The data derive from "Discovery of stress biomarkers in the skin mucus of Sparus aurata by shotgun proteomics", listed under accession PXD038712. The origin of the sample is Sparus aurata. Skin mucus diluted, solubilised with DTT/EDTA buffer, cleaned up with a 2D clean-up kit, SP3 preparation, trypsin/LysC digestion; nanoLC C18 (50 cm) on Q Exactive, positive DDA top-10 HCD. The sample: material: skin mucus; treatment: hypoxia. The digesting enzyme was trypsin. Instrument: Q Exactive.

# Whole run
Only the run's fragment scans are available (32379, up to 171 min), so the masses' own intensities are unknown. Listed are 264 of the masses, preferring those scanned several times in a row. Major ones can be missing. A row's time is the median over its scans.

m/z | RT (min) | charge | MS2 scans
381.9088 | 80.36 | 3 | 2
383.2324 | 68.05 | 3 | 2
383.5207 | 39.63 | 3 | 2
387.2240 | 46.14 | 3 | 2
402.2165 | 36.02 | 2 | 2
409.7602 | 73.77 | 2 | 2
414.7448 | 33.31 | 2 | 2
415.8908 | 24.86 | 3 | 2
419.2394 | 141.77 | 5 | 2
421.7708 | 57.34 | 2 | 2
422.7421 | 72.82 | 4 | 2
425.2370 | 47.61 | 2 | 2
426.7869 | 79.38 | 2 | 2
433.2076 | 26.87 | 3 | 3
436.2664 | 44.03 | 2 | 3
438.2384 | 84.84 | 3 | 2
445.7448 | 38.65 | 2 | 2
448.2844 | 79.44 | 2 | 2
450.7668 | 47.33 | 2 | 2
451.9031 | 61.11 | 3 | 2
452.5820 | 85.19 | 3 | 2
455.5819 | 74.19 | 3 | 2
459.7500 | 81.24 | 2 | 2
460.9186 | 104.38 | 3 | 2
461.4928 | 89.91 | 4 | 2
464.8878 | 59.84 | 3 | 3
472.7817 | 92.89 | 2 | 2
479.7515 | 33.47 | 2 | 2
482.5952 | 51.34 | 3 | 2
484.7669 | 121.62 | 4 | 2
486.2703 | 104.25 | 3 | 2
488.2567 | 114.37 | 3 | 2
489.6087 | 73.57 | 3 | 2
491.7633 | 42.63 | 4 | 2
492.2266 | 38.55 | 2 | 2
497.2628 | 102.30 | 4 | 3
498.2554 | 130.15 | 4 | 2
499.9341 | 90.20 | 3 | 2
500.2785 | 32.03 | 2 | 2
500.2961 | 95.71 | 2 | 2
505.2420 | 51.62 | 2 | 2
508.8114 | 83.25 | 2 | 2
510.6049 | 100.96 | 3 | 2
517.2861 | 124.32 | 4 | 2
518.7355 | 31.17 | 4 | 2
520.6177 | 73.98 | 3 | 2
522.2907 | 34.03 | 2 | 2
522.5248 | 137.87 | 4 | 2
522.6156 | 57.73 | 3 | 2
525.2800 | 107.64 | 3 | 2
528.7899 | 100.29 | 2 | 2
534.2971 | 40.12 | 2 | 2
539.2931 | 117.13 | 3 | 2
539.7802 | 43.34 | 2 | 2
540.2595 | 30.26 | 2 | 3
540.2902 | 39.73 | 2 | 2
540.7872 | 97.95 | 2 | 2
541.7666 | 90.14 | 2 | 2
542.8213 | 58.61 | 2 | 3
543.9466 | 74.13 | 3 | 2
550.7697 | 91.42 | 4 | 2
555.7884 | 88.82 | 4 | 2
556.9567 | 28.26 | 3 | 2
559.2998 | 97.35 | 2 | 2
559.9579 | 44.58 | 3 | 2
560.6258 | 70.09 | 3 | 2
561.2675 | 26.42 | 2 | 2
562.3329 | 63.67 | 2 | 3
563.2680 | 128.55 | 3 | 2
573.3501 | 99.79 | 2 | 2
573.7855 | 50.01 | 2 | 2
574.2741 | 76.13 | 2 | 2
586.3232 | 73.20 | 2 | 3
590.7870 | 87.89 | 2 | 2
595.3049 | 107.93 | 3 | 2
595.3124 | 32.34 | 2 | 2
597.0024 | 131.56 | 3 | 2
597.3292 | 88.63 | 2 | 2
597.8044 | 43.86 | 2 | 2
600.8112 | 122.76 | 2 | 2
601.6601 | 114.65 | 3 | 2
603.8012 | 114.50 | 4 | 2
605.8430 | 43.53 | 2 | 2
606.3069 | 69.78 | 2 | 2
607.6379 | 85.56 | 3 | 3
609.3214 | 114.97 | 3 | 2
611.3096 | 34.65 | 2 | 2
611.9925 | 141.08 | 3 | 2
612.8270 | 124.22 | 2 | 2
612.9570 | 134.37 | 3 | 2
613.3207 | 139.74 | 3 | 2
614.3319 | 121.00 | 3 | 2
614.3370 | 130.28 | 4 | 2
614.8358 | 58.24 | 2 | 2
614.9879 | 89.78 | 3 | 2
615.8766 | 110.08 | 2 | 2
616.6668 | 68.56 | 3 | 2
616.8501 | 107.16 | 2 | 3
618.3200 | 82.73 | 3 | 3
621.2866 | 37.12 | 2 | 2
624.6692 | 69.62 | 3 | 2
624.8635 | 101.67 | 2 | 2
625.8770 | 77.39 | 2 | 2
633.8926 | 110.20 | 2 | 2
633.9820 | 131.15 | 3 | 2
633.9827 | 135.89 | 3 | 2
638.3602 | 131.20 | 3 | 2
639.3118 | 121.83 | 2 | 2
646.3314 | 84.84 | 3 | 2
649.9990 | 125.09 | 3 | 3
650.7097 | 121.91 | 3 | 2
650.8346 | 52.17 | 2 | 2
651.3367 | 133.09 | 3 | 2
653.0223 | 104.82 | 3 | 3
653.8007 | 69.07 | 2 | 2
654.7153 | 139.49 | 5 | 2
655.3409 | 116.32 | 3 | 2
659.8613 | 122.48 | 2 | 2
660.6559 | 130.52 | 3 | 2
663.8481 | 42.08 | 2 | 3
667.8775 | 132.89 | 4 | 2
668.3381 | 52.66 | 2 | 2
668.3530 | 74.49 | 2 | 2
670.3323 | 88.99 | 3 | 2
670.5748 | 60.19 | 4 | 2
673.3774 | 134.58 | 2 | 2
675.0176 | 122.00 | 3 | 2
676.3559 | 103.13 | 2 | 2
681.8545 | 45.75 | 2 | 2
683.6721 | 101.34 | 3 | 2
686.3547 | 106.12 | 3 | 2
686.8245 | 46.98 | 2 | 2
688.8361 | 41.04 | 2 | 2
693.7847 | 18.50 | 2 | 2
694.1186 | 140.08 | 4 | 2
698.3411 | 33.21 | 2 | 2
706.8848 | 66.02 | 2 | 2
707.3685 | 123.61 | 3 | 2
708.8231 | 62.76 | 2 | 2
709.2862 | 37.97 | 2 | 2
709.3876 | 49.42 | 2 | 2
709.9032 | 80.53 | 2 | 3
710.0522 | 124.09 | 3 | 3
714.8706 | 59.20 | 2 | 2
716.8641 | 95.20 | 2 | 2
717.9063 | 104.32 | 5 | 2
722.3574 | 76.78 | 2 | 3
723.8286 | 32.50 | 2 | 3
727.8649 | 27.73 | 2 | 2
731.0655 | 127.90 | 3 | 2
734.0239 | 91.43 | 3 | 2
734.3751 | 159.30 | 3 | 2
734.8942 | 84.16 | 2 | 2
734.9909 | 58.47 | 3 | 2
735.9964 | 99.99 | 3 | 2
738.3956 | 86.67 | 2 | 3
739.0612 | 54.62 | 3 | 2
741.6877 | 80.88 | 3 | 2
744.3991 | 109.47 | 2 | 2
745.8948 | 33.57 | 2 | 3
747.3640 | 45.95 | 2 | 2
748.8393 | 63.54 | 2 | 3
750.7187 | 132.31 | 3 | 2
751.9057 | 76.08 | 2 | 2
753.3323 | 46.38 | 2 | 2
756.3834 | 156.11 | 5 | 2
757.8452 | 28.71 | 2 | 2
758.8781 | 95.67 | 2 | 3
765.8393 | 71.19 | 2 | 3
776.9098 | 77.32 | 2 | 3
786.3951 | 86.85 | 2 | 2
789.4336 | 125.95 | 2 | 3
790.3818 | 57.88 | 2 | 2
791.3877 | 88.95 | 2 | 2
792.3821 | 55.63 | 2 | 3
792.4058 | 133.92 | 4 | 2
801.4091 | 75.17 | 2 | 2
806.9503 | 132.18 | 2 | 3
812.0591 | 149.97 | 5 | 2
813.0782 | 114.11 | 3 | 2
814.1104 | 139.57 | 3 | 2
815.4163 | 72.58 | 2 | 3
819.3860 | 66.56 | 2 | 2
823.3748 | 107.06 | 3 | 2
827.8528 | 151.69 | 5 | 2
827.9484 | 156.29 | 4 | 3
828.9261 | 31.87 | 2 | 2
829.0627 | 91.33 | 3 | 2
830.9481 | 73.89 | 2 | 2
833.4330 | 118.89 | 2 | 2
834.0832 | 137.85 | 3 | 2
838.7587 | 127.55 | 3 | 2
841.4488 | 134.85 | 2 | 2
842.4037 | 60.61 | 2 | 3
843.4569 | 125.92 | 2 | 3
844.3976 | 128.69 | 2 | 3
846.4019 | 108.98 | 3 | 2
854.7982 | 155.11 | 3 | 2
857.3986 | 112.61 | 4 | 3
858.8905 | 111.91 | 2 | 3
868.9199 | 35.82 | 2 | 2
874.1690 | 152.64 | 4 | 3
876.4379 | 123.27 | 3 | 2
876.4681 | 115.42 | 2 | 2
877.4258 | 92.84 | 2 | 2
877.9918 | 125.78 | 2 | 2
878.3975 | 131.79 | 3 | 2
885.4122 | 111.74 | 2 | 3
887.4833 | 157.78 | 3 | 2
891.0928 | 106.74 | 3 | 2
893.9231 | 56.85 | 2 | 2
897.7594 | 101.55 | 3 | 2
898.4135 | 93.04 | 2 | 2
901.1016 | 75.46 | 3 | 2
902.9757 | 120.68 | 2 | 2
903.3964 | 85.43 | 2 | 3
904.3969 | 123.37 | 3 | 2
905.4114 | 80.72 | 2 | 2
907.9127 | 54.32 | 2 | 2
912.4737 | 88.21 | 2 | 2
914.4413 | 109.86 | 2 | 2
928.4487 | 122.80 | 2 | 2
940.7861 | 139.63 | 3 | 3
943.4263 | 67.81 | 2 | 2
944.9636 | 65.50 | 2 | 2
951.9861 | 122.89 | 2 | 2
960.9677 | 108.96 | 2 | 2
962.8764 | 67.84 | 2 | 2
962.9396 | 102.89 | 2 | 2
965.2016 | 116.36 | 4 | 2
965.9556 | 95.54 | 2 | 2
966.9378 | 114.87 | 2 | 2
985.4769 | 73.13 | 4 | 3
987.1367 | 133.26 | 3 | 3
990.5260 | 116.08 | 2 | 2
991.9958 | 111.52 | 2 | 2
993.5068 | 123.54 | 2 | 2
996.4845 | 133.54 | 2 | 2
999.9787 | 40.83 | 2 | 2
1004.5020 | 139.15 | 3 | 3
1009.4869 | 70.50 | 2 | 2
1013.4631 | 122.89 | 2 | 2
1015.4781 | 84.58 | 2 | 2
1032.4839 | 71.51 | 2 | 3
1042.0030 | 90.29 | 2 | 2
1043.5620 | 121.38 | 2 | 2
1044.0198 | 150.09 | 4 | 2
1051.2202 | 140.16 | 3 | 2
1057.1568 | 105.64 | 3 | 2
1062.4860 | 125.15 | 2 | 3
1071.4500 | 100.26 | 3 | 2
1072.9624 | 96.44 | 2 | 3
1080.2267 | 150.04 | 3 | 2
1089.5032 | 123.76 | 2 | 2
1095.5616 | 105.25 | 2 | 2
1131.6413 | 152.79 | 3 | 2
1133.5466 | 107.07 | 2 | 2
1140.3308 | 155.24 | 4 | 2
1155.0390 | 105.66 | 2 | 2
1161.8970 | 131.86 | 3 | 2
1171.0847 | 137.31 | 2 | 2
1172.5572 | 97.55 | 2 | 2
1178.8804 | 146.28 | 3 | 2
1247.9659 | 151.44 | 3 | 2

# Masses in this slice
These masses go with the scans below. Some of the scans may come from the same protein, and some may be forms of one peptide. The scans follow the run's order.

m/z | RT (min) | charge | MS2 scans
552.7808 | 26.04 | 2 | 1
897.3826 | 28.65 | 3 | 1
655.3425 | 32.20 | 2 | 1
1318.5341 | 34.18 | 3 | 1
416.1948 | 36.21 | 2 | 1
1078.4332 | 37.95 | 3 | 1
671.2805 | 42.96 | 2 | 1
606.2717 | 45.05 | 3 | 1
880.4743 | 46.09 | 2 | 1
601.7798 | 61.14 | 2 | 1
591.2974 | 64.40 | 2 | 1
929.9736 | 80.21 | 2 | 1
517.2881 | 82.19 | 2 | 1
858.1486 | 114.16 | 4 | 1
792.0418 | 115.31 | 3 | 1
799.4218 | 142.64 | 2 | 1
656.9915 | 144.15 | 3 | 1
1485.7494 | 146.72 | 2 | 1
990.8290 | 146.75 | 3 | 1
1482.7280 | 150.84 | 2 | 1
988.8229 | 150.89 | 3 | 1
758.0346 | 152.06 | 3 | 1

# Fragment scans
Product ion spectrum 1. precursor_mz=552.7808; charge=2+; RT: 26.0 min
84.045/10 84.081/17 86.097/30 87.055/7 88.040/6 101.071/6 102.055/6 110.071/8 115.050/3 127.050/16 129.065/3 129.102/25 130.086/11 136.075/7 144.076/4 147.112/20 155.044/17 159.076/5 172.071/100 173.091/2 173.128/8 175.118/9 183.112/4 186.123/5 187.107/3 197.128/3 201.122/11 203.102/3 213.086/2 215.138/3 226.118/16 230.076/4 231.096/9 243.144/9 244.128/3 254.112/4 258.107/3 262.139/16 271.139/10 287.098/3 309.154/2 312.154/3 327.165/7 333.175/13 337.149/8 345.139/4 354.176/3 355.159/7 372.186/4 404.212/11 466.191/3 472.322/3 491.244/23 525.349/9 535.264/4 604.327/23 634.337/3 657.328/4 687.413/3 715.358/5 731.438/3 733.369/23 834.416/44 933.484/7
Putative peptide: GNVTEISAADK (0.99)
Source protein: Xaa-Pro aminopeptidase 1 (XPNPEP1, A0A671WIK1)
Peak annotations: 84.05 (imm. E-H2O), 84.08 (imm. K-NH3), 86.10 (imm. L/I), 87.06 (imm. N), 88.04 (imm. D), 102.06 (imm. E), 129.10 (y1-H2O), 130.09 (y1-NH3), 144.08 (a2), 147.11 (y1), 155.04 (b2-NH3), 159.08 (internal SA), 172.07 (b2), 173.13 (internal VT-CO), 183.11 (internal VT-H2O), 201.12 (internal VT), 203.10 (internal TE-CO), 213.09 (internal TE-H2O), 231.10 (internal TE), 243.14 (a3), 244.13 (y2-H2O), 254.11 (b3-NH3), 258.11 (internal AAD), 262.14 (y2), 271.14 (b3), 333.18 (y3), 345.14 (internal SAAD), 354.18 (b4-H2O), 355.16 (b4-NH3), 372.19 (b4), 404.21 (y4), 491.24 (y5), 604.33 (y6), 715.36 (y7-H2O), 733.37 (y7), 834.42 (y8), 933.48 (y9)

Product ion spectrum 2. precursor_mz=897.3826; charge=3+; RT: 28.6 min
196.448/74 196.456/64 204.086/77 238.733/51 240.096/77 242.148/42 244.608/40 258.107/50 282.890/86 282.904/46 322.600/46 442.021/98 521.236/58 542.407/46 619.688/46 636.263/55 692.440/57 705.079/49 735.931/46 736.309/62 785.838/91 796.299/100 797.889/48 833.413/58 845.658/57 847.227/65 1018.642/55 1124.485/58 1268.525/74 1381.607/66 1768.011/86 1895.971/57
Putative peptide: QEAPKEETPQQDDNNAVC(+57.02)DDC(+57.02)VK (0.60)
Source protein: Prosaposin (PSAP, A0A671YNA5), if the peptide is right
Peak annotations: 240.10 (b2-H2O), 258.11 (b2), 521.24 (y4), 636.26 (y5), 796.30 (y6), 1381.61 (b12)

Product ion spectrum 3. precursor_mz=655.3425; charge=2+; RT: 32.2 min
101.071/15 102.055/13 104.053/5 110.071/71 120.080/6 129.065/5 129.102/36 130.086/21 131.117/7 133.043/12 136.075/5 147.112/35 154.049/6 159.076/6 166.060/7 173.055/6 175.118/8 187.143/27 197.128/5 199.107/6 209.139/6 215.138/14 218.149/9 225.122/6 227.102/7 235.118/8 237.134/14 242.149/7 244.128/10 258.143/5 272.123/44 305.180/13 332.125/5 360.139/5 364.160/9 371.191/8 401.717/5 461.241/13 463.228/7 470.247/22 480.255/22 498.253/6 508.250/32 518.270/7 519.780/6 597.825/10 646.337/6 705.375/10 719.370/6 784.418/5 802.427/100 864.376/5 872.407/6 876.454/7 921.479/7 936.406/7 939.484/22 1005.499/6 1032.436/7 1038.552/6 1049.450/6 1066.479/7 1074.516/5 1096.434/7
Putative peptide: DGVVHPSLAESAK (0.99)
Source protein: Complex I assembly factor ACAD9, mitochondrial (ACAD9, A0A671WD65)
Peak annotations: 102.06 (imm. E), 110.07 (imm. H), 129.10 (y1-H2O), 130.09 (y1-NH3), 147.11 (y1), 159.08 (internal SA), 173.06 (b2), 209.14 (internal VH-CO), 218.15 (y2), 235.12 (internal HP), 237.13 (internal VH), 244.13 (a3), 272.12 (b3), 305.18 (y3), 371.19 (b4), 401.72 (y8++), 461.24 (y9-H2O++), 470.25 (y9++), 480.26 (a5), 498.25 (internal PSLAE), 508.25 (b5), 519.78 (y10++), 597.83 (y12++), 646.34 (parent-H2O++), 705.38 (y7), 784.42 (y8-H2O), 802.43 (y8), 876.45 (b9), 921.48 (y9-H2O), 939.48 (y9), 1005.50 (b10), 1038.55 (y10), 1074.52 (b11-H2O)

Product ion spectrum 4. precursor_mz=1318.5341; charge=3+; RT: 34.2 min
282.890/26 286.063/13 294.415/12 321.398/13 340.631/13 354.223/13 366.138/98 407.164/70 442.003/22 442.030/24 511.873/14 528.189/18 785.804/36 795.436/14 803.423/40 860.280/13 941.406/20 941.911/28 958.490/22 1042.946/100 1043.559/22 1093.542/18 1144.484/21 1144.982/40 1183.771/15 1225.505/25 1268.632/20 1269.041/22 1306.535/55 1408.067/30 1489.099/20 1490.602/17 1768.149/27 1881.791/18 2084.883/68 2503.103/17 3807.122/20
Putative peptide: not identified

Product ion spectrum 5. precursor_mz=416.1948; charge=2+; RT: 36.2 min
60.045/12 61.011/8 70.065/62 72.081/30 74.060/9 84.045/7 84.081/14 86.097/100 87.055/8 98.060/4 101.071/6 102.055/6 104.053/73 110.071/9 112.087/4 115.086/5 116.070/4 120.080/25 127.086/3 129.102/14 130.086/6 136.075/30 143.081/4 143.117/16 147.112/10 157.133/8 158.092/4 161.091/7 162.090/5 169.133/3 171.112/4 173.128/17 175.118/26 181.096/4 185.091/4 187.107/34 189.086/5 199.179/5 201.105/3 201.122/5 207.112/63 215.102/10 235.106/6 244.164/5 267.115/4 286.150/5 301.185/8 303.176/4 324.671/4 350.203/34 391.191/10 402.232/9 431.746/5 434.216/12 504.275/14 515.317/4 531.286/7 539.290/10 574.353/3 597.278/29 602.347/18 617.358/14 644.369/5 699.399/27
Putative peptide: no reliable match
Several fragments fit a peptide of similar m/z: MPSITGPK (2+, m/z 415.73): 147.11 (y1), 244.16 (y2), 301.19 (y3), 402.23 (y4), 515.32 (y5), 602.35 (y6), 699.40 (y7)

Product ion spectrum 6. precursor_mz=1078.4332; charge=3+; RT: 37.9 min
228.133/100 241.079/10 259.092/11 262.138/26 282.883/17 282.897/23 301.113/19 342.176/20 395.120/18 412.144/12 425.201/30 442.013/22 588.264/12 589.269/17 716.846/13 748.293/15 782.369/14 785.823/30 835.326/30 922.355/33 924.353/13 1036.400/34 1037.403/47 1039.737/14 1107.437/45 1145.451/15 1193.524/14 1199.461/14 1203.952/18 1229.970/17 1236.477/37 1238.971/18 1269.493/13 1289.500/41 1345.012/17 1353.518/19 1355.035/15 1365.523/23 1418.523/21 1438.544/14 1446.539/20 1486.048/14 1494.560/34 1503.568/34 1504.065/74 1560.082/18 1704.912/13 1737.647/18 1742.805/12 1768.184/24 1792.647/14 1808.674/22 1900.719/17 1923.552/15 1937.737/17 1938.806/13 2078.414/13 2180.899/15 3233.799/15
Putative peptide: VQNGEETADSEHQANEEEEANSSC(+57.02)YYDK (0.99)
Source protein: LSM14A mRNA processing body assembly factor b (LSM14A, A0A671XC18)
Peak annotations: 228.13 (b2), 241.08 (internal EE-H2O), 259.09 (internal EE), 262.14 (y2), 301.11 (internal NGE), 342.18 (b3), 425.20 (y3), 588.26 (y4), 748.29 (y5), 835.33 (y6), 922.36 (y7), 1036.40 (y8), 1037.40 (y17++), 1107.44 (y9), 1145.45 (y19++), 1236.48 (y10), 1345.01 (y23-NH3++), 1353.52 (y23++), 1365.52 (y11), 1446.54 (y25++), 1494.56 (y12), 1503.57 (y26++), 1504.07 (y26++ isotope), 1737.65 (y14), 1808.67 (y15)

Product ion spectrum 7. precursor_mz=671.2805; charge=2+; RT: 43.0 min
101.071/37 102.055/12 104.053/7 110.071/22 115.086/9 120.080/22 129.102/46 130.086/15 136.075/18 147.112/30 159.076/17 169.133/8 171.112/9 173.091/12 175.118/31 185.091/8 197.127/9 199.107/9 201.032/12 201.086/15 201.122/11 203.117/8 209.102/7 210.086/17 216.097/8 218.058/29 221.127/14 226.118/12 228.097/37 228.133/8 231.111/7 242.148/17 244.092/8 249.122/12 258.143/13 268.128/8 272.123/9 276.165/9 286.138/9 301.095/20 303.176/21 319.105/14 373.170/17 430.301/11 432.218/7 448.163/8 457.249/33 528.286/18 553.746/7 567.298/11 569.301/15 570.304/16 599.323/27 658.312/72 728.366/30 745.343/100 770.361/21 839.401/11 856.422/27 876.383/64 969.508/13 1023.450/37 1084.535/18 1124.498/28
Putative peptide: GC(+57.02)TFMSPEEQR (0.99)
Source protein: RING-type E3 ubiquitin transferase (trim25, A0A671TF56)
Peak annotations: 101.07 (imm. Q), 102.06 (imm. E), 104.05 (imm. M), 120.08 (imm. F), 175.12 (y1), 218.06 (b2), 301.10 (b3-H2O), 303.18 (y2), 319.11 (b3), 432.22 (y3), 448.16 (b4-H2O), 553.75 (y9-H2O++), 658.31 (y5), 745.34 (y6), 876.38 (y7), 1023.45 (y8), 1124.50 (y9)

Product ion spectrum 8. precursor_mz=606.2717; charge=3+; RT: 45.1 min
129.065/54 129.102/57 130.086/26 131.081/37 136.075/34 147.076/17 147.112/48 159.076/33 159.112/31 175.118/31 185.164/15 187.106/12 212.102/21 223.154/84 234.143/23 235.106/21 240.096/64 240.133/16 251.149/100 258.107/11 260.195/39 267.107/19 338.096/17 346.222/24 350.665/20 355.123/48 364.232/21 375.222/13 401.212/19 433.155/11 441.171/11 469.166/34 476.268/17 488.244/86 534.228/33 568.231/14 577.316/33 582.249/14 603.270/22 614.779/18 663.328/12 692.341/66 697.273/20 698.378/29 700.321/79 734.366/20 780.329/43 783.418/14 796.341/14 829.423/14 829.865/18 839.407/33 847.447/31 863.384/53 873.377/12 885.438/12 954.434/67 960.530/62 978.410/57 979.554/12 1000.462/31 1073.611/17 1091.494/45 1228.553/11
Putative peptide: ASVSDEHIDYPDSPER (0.99)
Source protein: RING-type E3 ubiquitin transferase (trim25, A0A671TF56)
Peak annotations: 131.08 (a2), 136.08 (imm. Y), 159.08 (b2), 175.12 (y1), 240.13 (b3-H2O), 350.67 (y6++), 401.21 (y3), 469.17 (internal SDEH), 488.24 (y4), 603.27 (y5), 614.78 (y10++), 700.32 (y6), 780.33 (y13++), 829.87 (y14++), 863.38 (y7), 873.38 (y15++), 978.41 (y8), 1091.49 (y9), 1228.55 (y10)
Another precursor seems to contribute: HLILAAATGESK (2+, m/z 605.84): 147.11 (y1), 234.14 (y2), 251.15 (b2), 364.23 (b3), 663.33 (y7), 734.37 (y8), 847.45 (y9), 960.53 (y10), 1073.61 (y11)

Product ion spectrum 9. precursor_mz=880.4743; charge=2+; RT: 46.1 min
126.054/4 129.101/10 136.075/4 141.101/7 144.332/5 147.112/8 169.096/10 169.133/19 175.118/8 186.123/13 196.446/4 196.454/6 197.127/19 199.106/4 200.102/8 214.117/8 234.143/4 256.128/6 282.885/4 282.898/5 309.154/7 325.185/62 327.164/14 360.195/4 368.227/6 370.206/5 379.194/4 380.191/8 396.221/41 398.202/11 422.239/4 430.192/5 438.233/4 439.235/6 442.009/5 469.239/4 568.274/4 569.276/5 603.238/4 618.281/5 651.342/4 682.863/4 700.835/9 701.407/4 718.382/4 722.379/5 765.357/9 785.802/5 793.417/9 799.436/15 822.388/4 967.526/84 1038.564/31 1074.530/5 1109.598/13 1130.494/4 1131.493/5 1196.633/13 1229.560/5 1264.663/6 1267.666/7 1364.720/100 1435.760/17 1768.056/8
Putative peptide: PVQAPASAAPAPTAAVGQR (0.99)
Source protein: LSM14A mRNA processing body assembly factor b (LSM14A, A0A671XC18)
Peak annotations: 141.10 (internal AP-CO), 169.10 (internal AP), 169.13 (a2), 175.12 (y1), 197.13 (b2), 199.11 (internal PT), 200.10 (internal QA), 256.13 (internal PAS), 325.19 (b3), 327.16 (internal APAS), 360.20 (y3), 368.23 (a4), 379.19 (b4-NH3), 396.22 (b4), 398.20 (internal PASAA), 438.23 (internal PAPTA), 651.34 (b7), 682.86 (y15++), 718.38 (y16++), 722.38 (b8), 793.42 (b9), 799.44 (y8), 967.53 (y10), 1038.56 (y11), 1109.60 (y12), 1196.63 (y13), 1267.67 (y14), 1364.72 (y15), 1435.76 (y16)

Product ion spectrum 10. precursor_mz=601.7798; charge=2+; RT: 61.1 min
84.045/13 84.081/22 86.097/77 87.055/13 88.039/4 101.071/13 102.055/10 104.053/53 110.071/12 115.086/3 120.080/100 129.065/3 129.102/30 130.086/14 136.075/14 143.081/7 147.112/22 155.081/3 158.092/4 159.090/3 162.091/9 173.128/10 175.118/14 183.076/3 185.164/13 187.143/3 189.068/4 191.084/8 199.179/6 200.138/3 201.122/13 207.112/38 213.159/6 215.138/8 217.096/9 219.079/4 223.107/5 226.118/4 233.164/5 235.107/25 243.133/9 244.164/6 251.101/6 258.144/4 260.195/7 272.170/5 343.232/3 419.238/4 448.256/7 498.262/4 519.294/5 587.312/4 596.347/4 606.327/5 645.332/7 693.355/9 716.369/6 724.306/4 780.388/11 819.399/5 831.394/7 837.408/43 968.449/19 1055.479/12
Putative peptide: FSMGSSSAGMIK (0.99)
Source protein: Complex I assembly factor ACAD9, mitochondrial (ACAD9, A0A671WD65)
Peak annotations: 84.08 (imm. K-NH3), 86.10 (imm. L/I), 101.07 (internal AG-CO), 104.05 (imm. M), 120.08 (imm. F), 129.07 (internal AG), 129.10 (y1-H2O), 130.09 (y1-NH3), 147.11 (y1), 189.07 (internal MG), 191.08 (internal SM-CO), 207.11 (a2), 217.10 (b2-H2O), 219.08 (internal SM), 235.11 (b2), 260.20 (y2), 448.26 (y4), 519.29 (y5), 606.33 (y6), 693.36 (y7), 780.39 (y8), 819.40 (y9-H2O), 837.41 (y9), 968.45 (y10), 1055.48 (y11)

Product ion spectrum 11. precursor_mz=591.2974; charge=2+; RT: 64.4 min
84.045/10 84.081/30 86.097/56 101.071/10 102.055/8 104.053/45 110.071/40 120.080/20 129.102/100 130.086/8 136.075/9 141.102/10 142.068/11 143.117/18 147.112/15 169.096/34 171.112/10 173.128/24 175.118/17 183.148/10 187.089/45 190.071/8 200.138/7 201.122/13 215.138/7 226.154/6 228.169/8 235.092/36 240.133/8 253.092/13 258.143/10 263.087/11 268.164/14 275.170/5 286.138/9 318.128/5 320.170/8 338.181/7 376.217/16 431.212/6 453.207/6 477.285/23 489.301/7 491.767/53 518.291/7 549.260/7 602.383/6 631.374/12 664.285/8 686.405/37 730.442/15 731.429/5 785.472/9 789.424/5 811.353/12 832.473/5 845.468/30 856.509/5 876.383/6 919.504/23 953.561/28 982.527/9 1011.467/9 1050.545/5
Putative peptide: MMSTELLTQK (0.99)
Source protein: Xaa-Pro aminopeptidase 1 (XPNPEP1, A0A671WIK1)
Peak annotations: 84.05 (imm. E-H2O), 84.08 (imm. K-NH3), 86.10 (imm. L/I), 101.07 (imm. Q), 102.06 (imm. E), 104.05 (imm. M), 129.10 (y1-H2O), 130.09 (y1-NH3), 147.11 (y1), 235.09 (a2), 258.14 (y2-NH3), 263.09 (b2), 275.17 (y2), 318.13 (internal STE), 376.22 (y3), 431.21 (internal STEL), 489.30 (y4), 602.38 (y5), 731.43 (y6), 832.47 (y7), 919.50 (y8), 1050.55 (y9)
Another precursor seems to contribute: KVPAVPESLLK (2+, m/z 590.87): 228.17 (b2), 686.41 (y6), 785.47 (y7), 856.51 (y8), 953.56 (y9)

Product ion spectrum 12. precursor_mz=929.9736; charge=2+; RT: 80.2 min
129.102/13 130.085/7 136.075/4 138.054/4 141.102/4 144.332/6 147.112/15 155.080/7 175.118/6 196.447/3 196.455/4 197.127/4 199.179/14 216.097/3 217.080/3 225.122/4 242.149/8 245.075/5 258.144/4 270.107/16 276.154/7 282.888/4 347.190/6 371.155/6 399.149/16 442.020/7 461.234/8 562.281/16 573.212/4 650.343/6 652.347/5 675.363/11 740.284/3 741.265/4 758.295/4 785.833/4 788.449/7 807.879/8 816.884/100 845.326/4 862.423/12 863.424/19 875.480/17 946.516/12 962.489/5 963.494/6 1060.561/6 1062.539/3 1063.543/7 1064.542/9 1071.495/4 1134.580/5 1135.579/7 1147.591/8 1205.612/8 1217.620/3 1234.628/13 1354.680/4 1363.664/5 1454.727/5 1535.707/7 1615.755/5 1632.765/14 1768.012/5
Putative peptide: IIPGDESSNASLLTNAEK (0.99)
Source protein: Membrane-associated guanylate kinase, WW and PDZ domain-containing protein 1 (MAGI1, A0A671UNR1)
Peak annotations: 129.10 (y1-H2O), 130.09 (y1-NH3), 147.11 (y1), 155.08 (internal PG), 199.18 (a2), 216.10 (internal TN), 217.08 (internal ES), 245.08 (internal DE), 258.14 (y2-H2O), 270.11 (internal PGD), 276.15 (y2), 347.19 (y3), 399.15 (internal PGDE), 461.23 (y4), 562.28 (y5), 573.21 (internal PGDESS), 675.36 (y6), 788.45 (y7), 807.88 (y16-H2O++), 816.88 (y16++), 875.48 (y8), 946.52 (y9), 1060.56 (y10), 1071.50 (b11), 1147.59 (y11), 1234.63 (y12), 1363.66 (y13), 1535.71 (y15), 1632.77 (y16)

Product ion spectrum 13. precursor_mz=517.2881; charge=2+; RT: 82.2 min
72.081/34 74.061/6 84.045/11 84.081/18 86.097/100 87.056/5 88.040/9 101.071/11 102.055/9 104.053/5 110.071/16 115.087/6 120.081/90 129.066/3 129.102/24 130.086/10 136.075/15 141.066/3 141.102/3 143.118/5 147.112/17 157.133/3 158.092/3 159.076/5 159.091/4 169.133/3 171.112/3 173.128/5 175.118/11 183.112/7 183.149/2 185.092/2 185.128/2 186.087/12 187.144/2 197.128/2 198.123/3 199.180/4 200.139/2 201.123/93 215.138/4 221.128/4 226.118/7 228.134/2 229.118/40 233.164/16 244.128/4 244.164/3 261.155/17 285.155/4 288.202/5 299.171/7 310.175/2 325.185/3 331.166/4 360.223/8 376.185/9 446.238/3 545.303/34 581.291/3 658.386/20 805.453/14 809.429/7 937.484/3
Putative peptide: DLFLGQVNK (0.99)
Source protein: Complex I assembly factor ACAD9, mitochondrial (ACAD9, A0A671WD65)
Peak annotations: 72.08 (imm. V), 84.05 (imm. Q-NH3), 84.08 (imm. K-NH3), 86.10 (imm. L/I), 87.06 (imm. N), 88.04 (a1), 101.07 (imm. Q), 120.08 (imm. F), 129.10 (y1-H2O), 130.09 (y1-NH3), 143.12 (internal LG-CO), 147.11 (y1), 158.09 (internal GQ-CO), 171.11 (internal LG), 186.09 (internal GQ), 200.14 (internal QV-CO), 201.12 (a2), 228.13 (internal QV), 229.12 (b2), 244.13 (y2-NH3), 261.16 (y2), 285.16 (internal GQV), 299.17 (internal LGQ), 360.22 (y3), 376.19 (b3), 446.24 (internal FLGQ), 545.30 (y5), 658.39 (y6), 805.45 (y7)

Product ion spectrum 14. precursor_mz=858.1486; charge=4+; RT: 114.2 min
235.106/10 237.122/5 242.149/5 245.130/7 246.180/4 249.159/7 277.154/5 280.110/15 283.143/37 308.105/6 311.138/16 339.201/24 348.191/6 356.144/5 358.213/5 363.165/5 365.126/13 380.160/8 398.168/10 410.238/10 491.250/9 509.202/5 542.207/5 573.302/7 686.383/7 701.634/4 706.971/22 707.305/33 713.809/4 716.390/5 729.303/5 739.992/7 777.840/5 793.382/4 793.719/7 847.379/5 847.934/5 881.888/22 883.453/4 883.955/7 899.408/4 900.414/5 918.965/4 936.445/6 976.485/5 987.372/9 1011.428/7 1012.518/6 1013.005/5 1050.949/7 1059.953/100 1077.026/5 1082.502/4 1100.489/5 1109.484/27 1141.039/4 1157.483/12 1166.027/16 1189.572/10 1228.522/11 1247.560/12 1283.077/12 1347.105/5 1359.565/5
Putative peptide: YFSEPLQAYIVPSGDAHQSEYIAPC(+57.02)DC(+57.02)RR (0.90)
Source protein: Xaa-Pro aminopeptidase 1 (XPNPEP1, A0A671WIK1)
Peak annotations: 235.11 (internal FS), 242.15 (internal LQ), 249.16 (internal YI-CO), 277.15 (internal YI), 283.14 (a2), 311.14 (b2), 339.20 (internal PLQ), 348.19 (internal AYI), 363.17 (internal QAY), 380.16 (b3-H2O), 398.17 (b3), 410.24 (internal PLQA), 491.25 (y3), 509.20 (b4-H2O), 573.30 (internal PLQAY), 686.38 (internal PLQAYI), 706.97 (y18+++), 707.31 (y18+++ isotope), 713.81 (y11++), 739.99 (y19+++), 777.84 (y12++), 881.89 (y14++), 936.45 (b8), 1011.43 (y17++), 1050.95 (y18-H2O++), 1059.95 (y18++), 1100.49 (y19-H2O++), 1109.48 (y19++), 1166.03 (y20++), 1247.56 (y21++), 1283.08 (y22++), 1347.11 (y23++)

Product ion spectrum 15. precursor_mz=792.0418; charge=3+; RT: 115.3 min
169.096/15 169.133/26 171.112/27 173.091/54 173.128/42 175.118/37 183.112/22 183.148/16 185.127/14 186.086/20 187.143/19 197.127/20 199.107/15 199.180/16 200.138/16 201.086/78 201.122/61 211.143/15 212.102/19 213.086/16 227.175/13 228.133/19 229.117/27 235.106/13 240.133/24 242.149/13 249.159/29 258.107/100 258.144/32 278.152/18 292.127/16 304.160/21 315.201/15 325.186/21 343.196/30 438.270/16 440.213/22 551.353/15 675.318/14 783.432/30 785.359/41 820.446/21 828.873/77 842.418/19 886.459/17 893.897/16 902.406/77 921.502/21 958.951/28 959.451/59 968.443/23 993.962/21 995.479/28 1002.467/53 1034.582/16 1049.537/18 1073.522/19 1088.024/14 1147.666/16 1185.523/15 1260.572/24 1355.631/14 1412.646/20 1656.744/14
Putative peptide: AEGLSLFSGTGGLTDRPC(+57.02)YNMK (0.90)
Source protein: Ankyrin repeat domain 40 (ANKRD40, A0A671UZ41)
Peak annotations: 173.09 (a2), 201.09 (b2), 228.13 (internal GGL), 240.13 (internal GLS-H2O), 258.11 (b3), 258.14 (internal GLS), 278.15 (y2), 292.13 (internal FSG), 440.21 (b5-H2O), 785.36 (y14++), 828.87 (y15++), 893.90 (y16-NH3++), 902.41 (y16++), 958.95 (y17++), 959.45 (y17++ isotope), 968.44 (y7), 993.96 (y18-NH3++), 1002.47 (y18++), 1656.74 (y15)

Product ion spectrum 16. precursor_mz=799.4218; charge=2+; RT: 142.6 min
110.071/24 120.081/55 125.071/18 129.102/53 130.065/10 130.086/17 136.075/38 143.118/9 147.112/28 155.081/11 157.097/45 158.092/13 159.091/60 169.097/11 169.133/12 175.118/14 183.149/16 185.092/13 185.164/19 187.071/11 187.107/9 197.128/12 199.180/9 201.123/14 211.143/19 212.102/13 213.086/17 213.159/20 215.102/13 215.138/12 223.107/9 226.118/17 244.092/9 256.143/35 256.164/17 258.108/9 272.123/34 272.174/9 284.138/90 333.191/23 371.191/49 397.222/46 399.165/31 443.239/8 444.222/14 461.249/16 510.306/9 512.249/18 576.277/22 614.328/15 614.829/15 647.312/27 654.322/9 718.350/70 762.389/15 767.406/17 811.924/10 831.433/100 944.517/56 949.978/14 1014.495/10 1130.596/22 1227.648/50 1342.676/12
Putative peptide: VGVDPWIIAADQWK (0.99)
Source protein: Xaa-Pro aminopeptidase 1 (XPNPEP1, A0A671WIK1)
Peak annotations: 129.10 (a2), 130.09 (y1-NH3), 147.11 (y1), 157.10 (b2), 159.09 (imm. W), 185.09 (internal DP-CO), 187.07 (internal AD), 187.11 (internal VD-CO), 213.09 (internal DP), 215.10 (internal VD), 244.09 (internal DQ), 256.14 (internal PW-CO), 256.16 (b3), 258.11 (internal AAD), 272.12 (internal GVD), 284.14 (internal PW), 333.19 (y2), 371.19 (b4), 397.22 (internal PWI), 399.17 (internal DPW), 443.24 (y3-H2O), 444.22 (y3-NH3), 461.25 (y3), 510.31 (internal PWII), 512.25 (internal DPWI), 576.28 (y4), 614.33 (y10++), 614.83 (y10++ isotope), 647.31 (y5), 654.32 (b6), 718.35 (y6), 767.41 (b7), 831.43 (y7), 944.52 (y8), 1130.60 (y9), 1227.65 (y10), 1342.68 (y11)

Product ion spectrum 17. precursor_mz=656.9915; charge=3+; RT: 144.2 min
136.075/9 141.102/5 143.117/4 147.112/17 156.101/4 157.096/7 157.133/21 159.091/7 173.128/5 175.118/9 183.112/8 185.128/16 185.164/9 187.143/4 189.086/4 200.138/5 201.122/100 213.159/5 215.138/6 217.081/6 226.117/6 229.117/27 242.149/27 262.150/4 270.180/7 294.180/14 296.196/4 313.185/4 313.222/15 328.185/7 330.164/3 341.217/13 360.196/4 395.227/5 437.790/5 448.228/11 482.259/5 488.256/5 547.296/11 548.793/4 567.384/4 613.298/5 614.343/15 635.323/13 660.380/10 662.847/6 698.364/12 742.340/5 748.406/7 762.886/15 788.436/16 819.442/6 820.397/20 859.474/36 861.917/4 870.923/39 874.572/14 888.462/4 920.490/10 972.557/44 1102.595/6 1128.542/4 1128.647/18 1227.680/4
Putative peptide: DLTDEAIDRVVEMSTFK (0.99)
Source protein: Sulfotransferase (LOC115596269, A0A671YQA9)
Peak annotations: 147.11 (y1), 201.12 (a2), 229.12 (b2), 294.18 (y2), 328.19 (internal VVE), 330.16 (b3), 395.23 (y3), 482.26 (y4), 548.79 (y9++), 613.30 (y5), 662.85 (y11++), 698.36 (y12++), 742.34 (y6), 762.89 (y13++), 820.40 (y14++), 861.92 (y15-H2O++), 870.92 (y15++), 1128.54 (b10)
Another precursor seems to contribute: ALGVLAQLVWSR (2+, m/z 656.89): 175.12 (y1), 185.13 (b2), 242.15 (b3), 262.15 (y2), 341.22 (b4), 448.23 (y3), 547.30 (y4), 660.38 (y5), 788.44 (y6), 859.47 (y7), 972.56 (y8), 1128.65 (y10)

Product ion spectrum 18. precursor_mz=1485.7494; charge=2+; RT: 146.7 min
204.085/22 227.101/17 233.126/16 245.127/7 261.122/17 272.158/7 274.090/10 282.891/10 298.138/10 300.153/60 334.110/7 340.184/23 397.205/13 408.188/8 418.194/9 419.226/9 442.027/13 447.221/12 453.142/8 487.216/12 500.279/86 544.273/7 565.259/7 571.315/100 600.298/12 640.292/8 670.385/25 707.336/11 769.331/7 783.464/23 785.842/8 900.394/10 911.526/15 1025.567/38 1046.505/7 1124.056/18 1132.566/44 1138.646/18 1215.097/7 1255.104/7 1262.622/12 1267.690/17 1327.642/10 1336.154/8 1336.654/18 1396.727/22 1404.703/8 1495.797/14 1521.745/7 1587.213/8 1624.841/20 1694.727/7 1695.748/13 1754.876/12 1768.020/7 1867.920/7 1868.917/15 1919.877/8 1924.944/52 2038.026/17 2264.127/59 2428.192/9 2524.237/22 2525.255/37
Putative peptide: AEVFPYPEIGNEEVEEINQLVAPVER (0.90)
Source protein: Complex I assembly factor ACAD9, mitochondrial (ACAD9, A0A671WD65)
Peak annotations: 227.10 (internal PE), 233.13 (internal PY-CO), 245.13 (internal FP), 261.12 (internal PY), 272.16 (a3), 300.15 (b3), 340.18 (internal PEI), 397.21 (internal PEIG), 408.19 (internal FPY), 419.23 (a4), 447.22 (b4), 487.22 (internal PYPE), 500.28 (y4), 544.27 (b5), 571.32 (y5), 600.30 (internal PYPEI), 640.29 (internal PEIGNE), 670.39 (y6), 707.34 (b6), 783.46 (y7), 911.53 (y8), 1025.57 (y9), 1046.51 (b9), 1124.06 (y20-NH3++), 1132.57 (y20++), 1138.65 (y10), 1262.62 (y22++), 1267.69 (y11), 1327.64 (y23-NH3++), 1336.15 (y23++), 1336.65 (y23++ isotope), 1396.73 (y12), 1495.80 (y13), 1624.84 (y14), 1867.92 (y16), 1924.94 (y17), 2038.03 (y18), 2264.13 (y20), 2524.24 (y22), 2525.26 (y22 isotope)

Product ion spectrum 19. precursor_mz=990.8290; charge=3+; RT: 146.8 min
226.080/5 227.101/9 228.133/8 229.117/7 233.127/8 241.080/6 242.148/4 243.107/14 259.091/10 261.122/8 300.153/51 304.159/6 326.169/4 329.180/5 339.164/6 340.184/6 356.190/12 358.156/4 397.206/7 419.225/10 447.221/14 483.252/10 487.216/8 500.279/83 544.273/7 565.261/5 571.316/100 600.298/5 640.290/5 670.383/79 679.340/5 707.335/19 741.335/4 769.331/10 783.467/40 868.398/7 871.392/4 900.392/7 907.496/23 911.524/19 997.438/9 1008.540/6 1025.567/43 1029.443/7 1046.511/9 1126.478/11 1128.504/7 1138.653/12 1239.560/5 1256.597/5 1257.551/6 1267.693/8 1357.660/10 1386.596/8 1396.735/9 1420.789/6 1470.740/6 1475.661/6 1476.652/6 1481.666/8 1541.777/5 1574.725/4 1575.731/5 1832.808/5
The same neutral mass as scan 18, at another charge and at about the same time. Shared peaks include that scan's y5, y6, y7, y8, y9, y10, y11 and y12.
Putative peptide: AEVFPYPEIGNEEVEEINQLVAPVER (0.99)
Source protein: Complex I assembly factor ACAD9, mitochondrial (ACAD9, A0A671WD65)
Peak annotations: 227.10 (internal PE), 228.13 (internal IN), 229.12 (internal EV), 233.13 (internal PY-CO), 241.08 (internal EE-H2O), 242.15 (internal QL), 243.11 (internal NQ), 259.09 (internal EE), 261.12 (internal PY), 300.15 (b3), 304.16 (y2), 326.17 (internal PVE), 340.18 (internal PEI), 356.19 (internal INQ), 358.16 (internal EEV), 397.21 (internal PEIG), 419.23 (a4), 447.22 (b4), 483.25 (y4-NH3), 487.22 (internal PYPE), 500.28 (y4), 544.27 (b5), 571.32 (y5), 600.30 (internal PYPEI), 640.29 (internal PEIGNE), 670.38 (y6), 679.34 (a6), 707.34 (b6), 783.47 (y7), 911.52 (y8), 1008.54 (y9-NH3), 1025.57 (y9), 1046.51 (b9), 1138.65 (y10), 1267.69 (y11), 1396.74 (y12), 1475.66 (b13), 1476.65 (b13 isotope), 1574.73 (b14), 1575.73 (b14 isotope), 1832.81 (b16)

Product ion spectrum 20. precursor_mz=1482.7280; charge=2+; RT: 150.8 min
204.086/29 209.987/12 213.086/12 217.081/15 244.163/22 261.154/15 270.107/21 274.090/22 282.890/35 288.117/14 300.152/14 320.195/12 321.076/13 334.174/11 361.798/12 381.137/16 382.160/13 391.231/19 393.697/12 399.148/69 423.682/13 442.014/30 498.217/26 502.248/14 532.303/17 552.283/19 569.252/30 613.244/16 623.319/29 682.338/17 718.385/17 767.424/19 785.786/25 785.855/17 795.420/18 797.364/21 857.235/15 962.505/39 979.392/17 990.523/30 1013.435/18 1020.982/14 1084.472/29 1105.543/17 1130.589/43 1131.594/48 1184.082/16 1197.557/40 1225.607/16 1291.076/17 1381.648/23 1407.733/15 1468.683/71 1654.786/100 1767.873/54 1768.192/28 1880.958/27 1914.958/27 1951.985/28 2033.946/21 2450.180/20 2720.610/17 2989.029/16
Putative peptide: DTALDPGEDVALLSVSFEDAEATQVFPK (0.90)
Source protein: BRISC and BRCA1-A complex member 2 (BABAM2, A0A671TR96)
Peak annotations: 217.08 (b2), 244.16 (y2), 270.11 (b3-H2O), 288.12 (b3), 300.15 (internal ALD), 334.17 (internal VSF), 391.23 (y3), 399.15 (internal DPGE), 498.22 (b5-H2O), 569.25 (internal PGEDVA), 990.52 (y9), 1013.44 (b10), 1084.47 (b11), 1105.54 (y10), 1197.56 (b12), 1381.65 (y12), 1468.68 (y13), 1654.79 (y15), 1767.87 (y16), 1880.96 (y17), 1951.99 (y18)

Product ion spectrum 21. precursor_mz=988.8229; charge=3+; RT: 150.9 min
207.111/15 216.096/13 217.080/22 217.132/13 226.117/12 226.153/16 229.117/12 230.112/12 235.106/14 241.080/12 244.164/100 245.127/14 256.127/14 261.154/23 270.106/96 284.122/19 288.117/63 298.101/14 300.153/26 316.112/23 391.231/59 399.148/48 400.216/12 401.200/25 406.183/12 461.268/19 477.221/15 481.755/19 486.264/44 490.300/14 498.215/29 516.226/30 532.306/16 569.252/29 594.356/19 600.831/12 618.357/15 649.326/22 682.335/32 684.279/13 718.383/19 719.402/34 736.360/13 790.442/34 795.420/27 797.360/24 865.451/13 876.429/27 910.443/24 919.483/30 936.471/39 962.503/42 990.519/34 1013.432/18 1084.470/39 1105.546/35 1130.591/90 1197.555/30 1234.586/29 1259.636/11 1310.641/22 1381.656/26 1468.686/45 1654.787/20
Same neutral mass as scan 20, in a different charge state and at about the same time. Shared peaks include that scan's b12, y2, y3, y9, y10, y12, y13 and y15.
Putative peptide: DTALDPGEDVALLSVSFEDAEATQVFPK (0.90)
Source protein: BRISC and BRCA1-A complex member 2 (BABAM2, A0A671TR96)
Peak annotations: 207.11 (internal SF-CO), 217.08 (b2), 217.13 (internal FP-CO), 226.15 (y2-H2O), 229.12 (internal LD), 230.11 (internal TQ), 235.11 (internal SF), 244.16 (y2), 245.13 (internal FP), 270.11 (b3-H2O), 284.12 (internal PGE), 288.12 (b3), 298.10 (internal EDA-H2O), 300.15 (internal ALD), 316.11 (internal EDA), 391.23 (y3), 399.15 (internal DPGE), 400.22 (internal ATQV), 401.20 (b4), 490.30 (y4), 498.22 (b5-H2O), 516.23 (b5), 569.25 (internal PGEDVA), 618.36 (y5), 719.40 (y6), 790.44 (y7), 919.48 (y8), 990.52 (y9), 1013.43 (b10), 1084.47 (b11), 1105.55 (y10), 1197.56 (b12), 1234.59 (y11), 1310.64 (b13), 1381.66 (y12), 1468.69 (y13), 1654.79 (y15)

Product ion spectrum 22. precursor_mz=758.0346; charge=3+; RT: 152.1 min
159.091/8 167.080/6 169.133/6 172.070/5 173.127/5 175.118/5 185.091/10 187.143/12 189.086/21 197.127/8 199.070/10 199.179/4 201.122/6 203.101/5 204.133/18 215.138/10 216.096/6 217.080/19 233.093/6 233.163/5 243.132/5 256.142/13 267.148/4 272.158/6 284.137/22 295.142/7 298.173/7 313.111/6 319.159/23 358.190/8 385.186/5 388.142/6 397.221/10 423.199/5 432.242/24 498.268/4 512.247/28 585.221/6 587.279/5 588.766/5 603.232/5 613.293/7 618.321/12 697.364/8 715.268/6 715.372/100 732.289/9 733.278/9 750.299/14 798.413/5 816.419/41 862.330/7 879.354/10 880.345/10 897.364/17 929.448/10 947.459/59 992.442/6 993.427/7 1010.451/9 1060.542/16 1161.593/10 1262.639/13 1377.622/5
Putative peptide: DTNGSQFFITTIMTPWLDGK (0.99)
Source protein: Peptidyl-prolyl cis-trans isomerase (PPIB, A0A671WUB1)
Peak annotations: 159.09 (imm. W), 172.07 (internal NG), 185.09 (internal TT-H2O), 187.14 (internal IT-CO), 189.09 (a2), 197.13 (internal IT-H2O), 199.07 (b2-H2O), 203.10 (internal TT), 204.13 (y2), 215.14 (internal IT), 216.10 (internal TN), 217.08 (b2), 233.09 (internal MT), 256.14 (internal PW-CO), 267.15 (internal FF-CO), 284.14 (internal PW), 295.14 (internal FF), 313.11 (b3-H2O), 319.16 (y3), 358.19 (y6++), 385.19 (internal TPW), 388.14 (b4), 397.22 (internal PWL), 423.20 (internal QFF), 432.24 (y4), 498.27 (internal TPWL), 512.25 (internal PWLD), 585.22 (b6-H2O), 603.23 (b6), 618.32 (y5), 697.36 (y6-H2O), 715.37 (y6), 732.29 (b7-H2O), 733.28 (b7-NH3), 750.30 (b7), 798.41 (y7-H2O), 816.42 (y7), 879.35 (b8-H2O), 880.35 (b8-NH3), 897.36 (b8), 929.45 (y8-H2O), 947.46 (y8), 992.44 (b9-H2O), 993.43 (b9-NH3), 1010.45 (b9), 1060.54 (y9), 1161.59 (y10), 1262.64 (y11)

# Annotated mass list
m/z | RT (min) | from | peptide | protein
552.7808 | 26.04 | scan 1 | GNVTEISAADK | XPNPEP1
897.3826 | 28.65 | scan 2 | QEAPKEETPQQDDNNAVC(+57.02)DDC(+57.02)VK (uncertain) | PSAP, if the peptide is right
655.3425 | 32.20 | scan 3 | DGVVHPSLAESAK | ACAD9
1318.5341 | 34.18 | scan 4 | unknown | -
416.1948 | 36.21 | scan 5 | unknown | -
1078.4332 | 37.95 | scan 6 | VQNGEETADSEHQANEEEEANSSC(+57.02)YYDK | LSM14A
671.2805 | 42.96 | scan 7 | GC(+57.02)TFMSPEEQR | trim25
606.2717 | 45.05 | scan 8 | ASVSDEHIDYPDSPER | trim25
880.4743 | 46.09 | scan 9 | PVQAPASAAPAPTAAVGQR | LSM14A
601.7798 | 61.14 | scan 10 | FSMGSSSAGMIK | ACAD9
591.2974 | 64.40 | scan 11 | MMSTELLTQK | XPNPEP1
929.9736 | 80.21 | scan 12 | IIPGDESSNASLLTNAEK | MAGI1
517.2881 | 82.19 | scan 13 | DLFLGQVNK | ACAD9
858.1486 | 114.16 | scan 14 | YFSEPLQAYIVPSGDAHQSEYIAPC(+57.02)DC(+57.02)RR | XPNPEP1
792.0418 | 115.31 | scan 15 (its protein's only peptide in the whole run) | AEGLSLFSGTGGLTDRPC(+57.02)YNMK | ANKRD40 (rests on one peptide)
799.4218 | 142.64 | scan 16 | VGVDPWIIAADQWK | XPNPEP1
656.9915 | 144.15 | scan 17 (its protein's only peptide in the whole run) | DLTDEAIDRVVEMSTFK | Sulfotransferase (A0A671YQA9) (rests on one peptide)
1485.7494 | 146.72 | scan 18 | AEVFPYPEIGNEEVEEINQLVAPVER | ACAD9
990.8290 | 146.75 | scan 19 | AEVFPYPEIGNEEVEEINQLVAPVER | ACAD9
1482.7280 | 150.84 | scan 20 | DTALDPGEDVALLSVSFEDAEATQVFPK | BABAM2
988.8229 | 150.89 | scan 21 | DTALDPGEDVALLSVSFEDAEATQVFPK | BABAM2
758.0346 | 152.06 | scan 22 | DTNGSQFFITTIMTPWLDGK | PPIB

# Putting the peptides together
- Scans 1, 11, 14 and 16: 4 peptides of Xaa-Pro aminopeptidase 1 (XPNPEP1, A0A671WIK1). These scans cover residues 119-147, 214-227, 452-462 and 668-677 of its 717 residues.
- Scans 3, 10, 13, 18 and 19: 4 peptides of Complex I assembly factor ACAD9, mitochondrial (ACAD9, A0A671WD65). These scans cover residues 53-87, 315-326 and 497-509 of its 631 residues.
- Scans 6 and 9: 2 peptides of LSM14A mRNA processing body assembly factor b (LSM14A, A0A671XC18). These scans cover residues 168-186 and 305-332 of its 442 residues.
- Scans 7 and 8: 2 peptides of RING-type E3 ubiquitin transferase (trim25, A0A671TF56). These scans cover residues 182-192 and 460-475 of its 612 residues.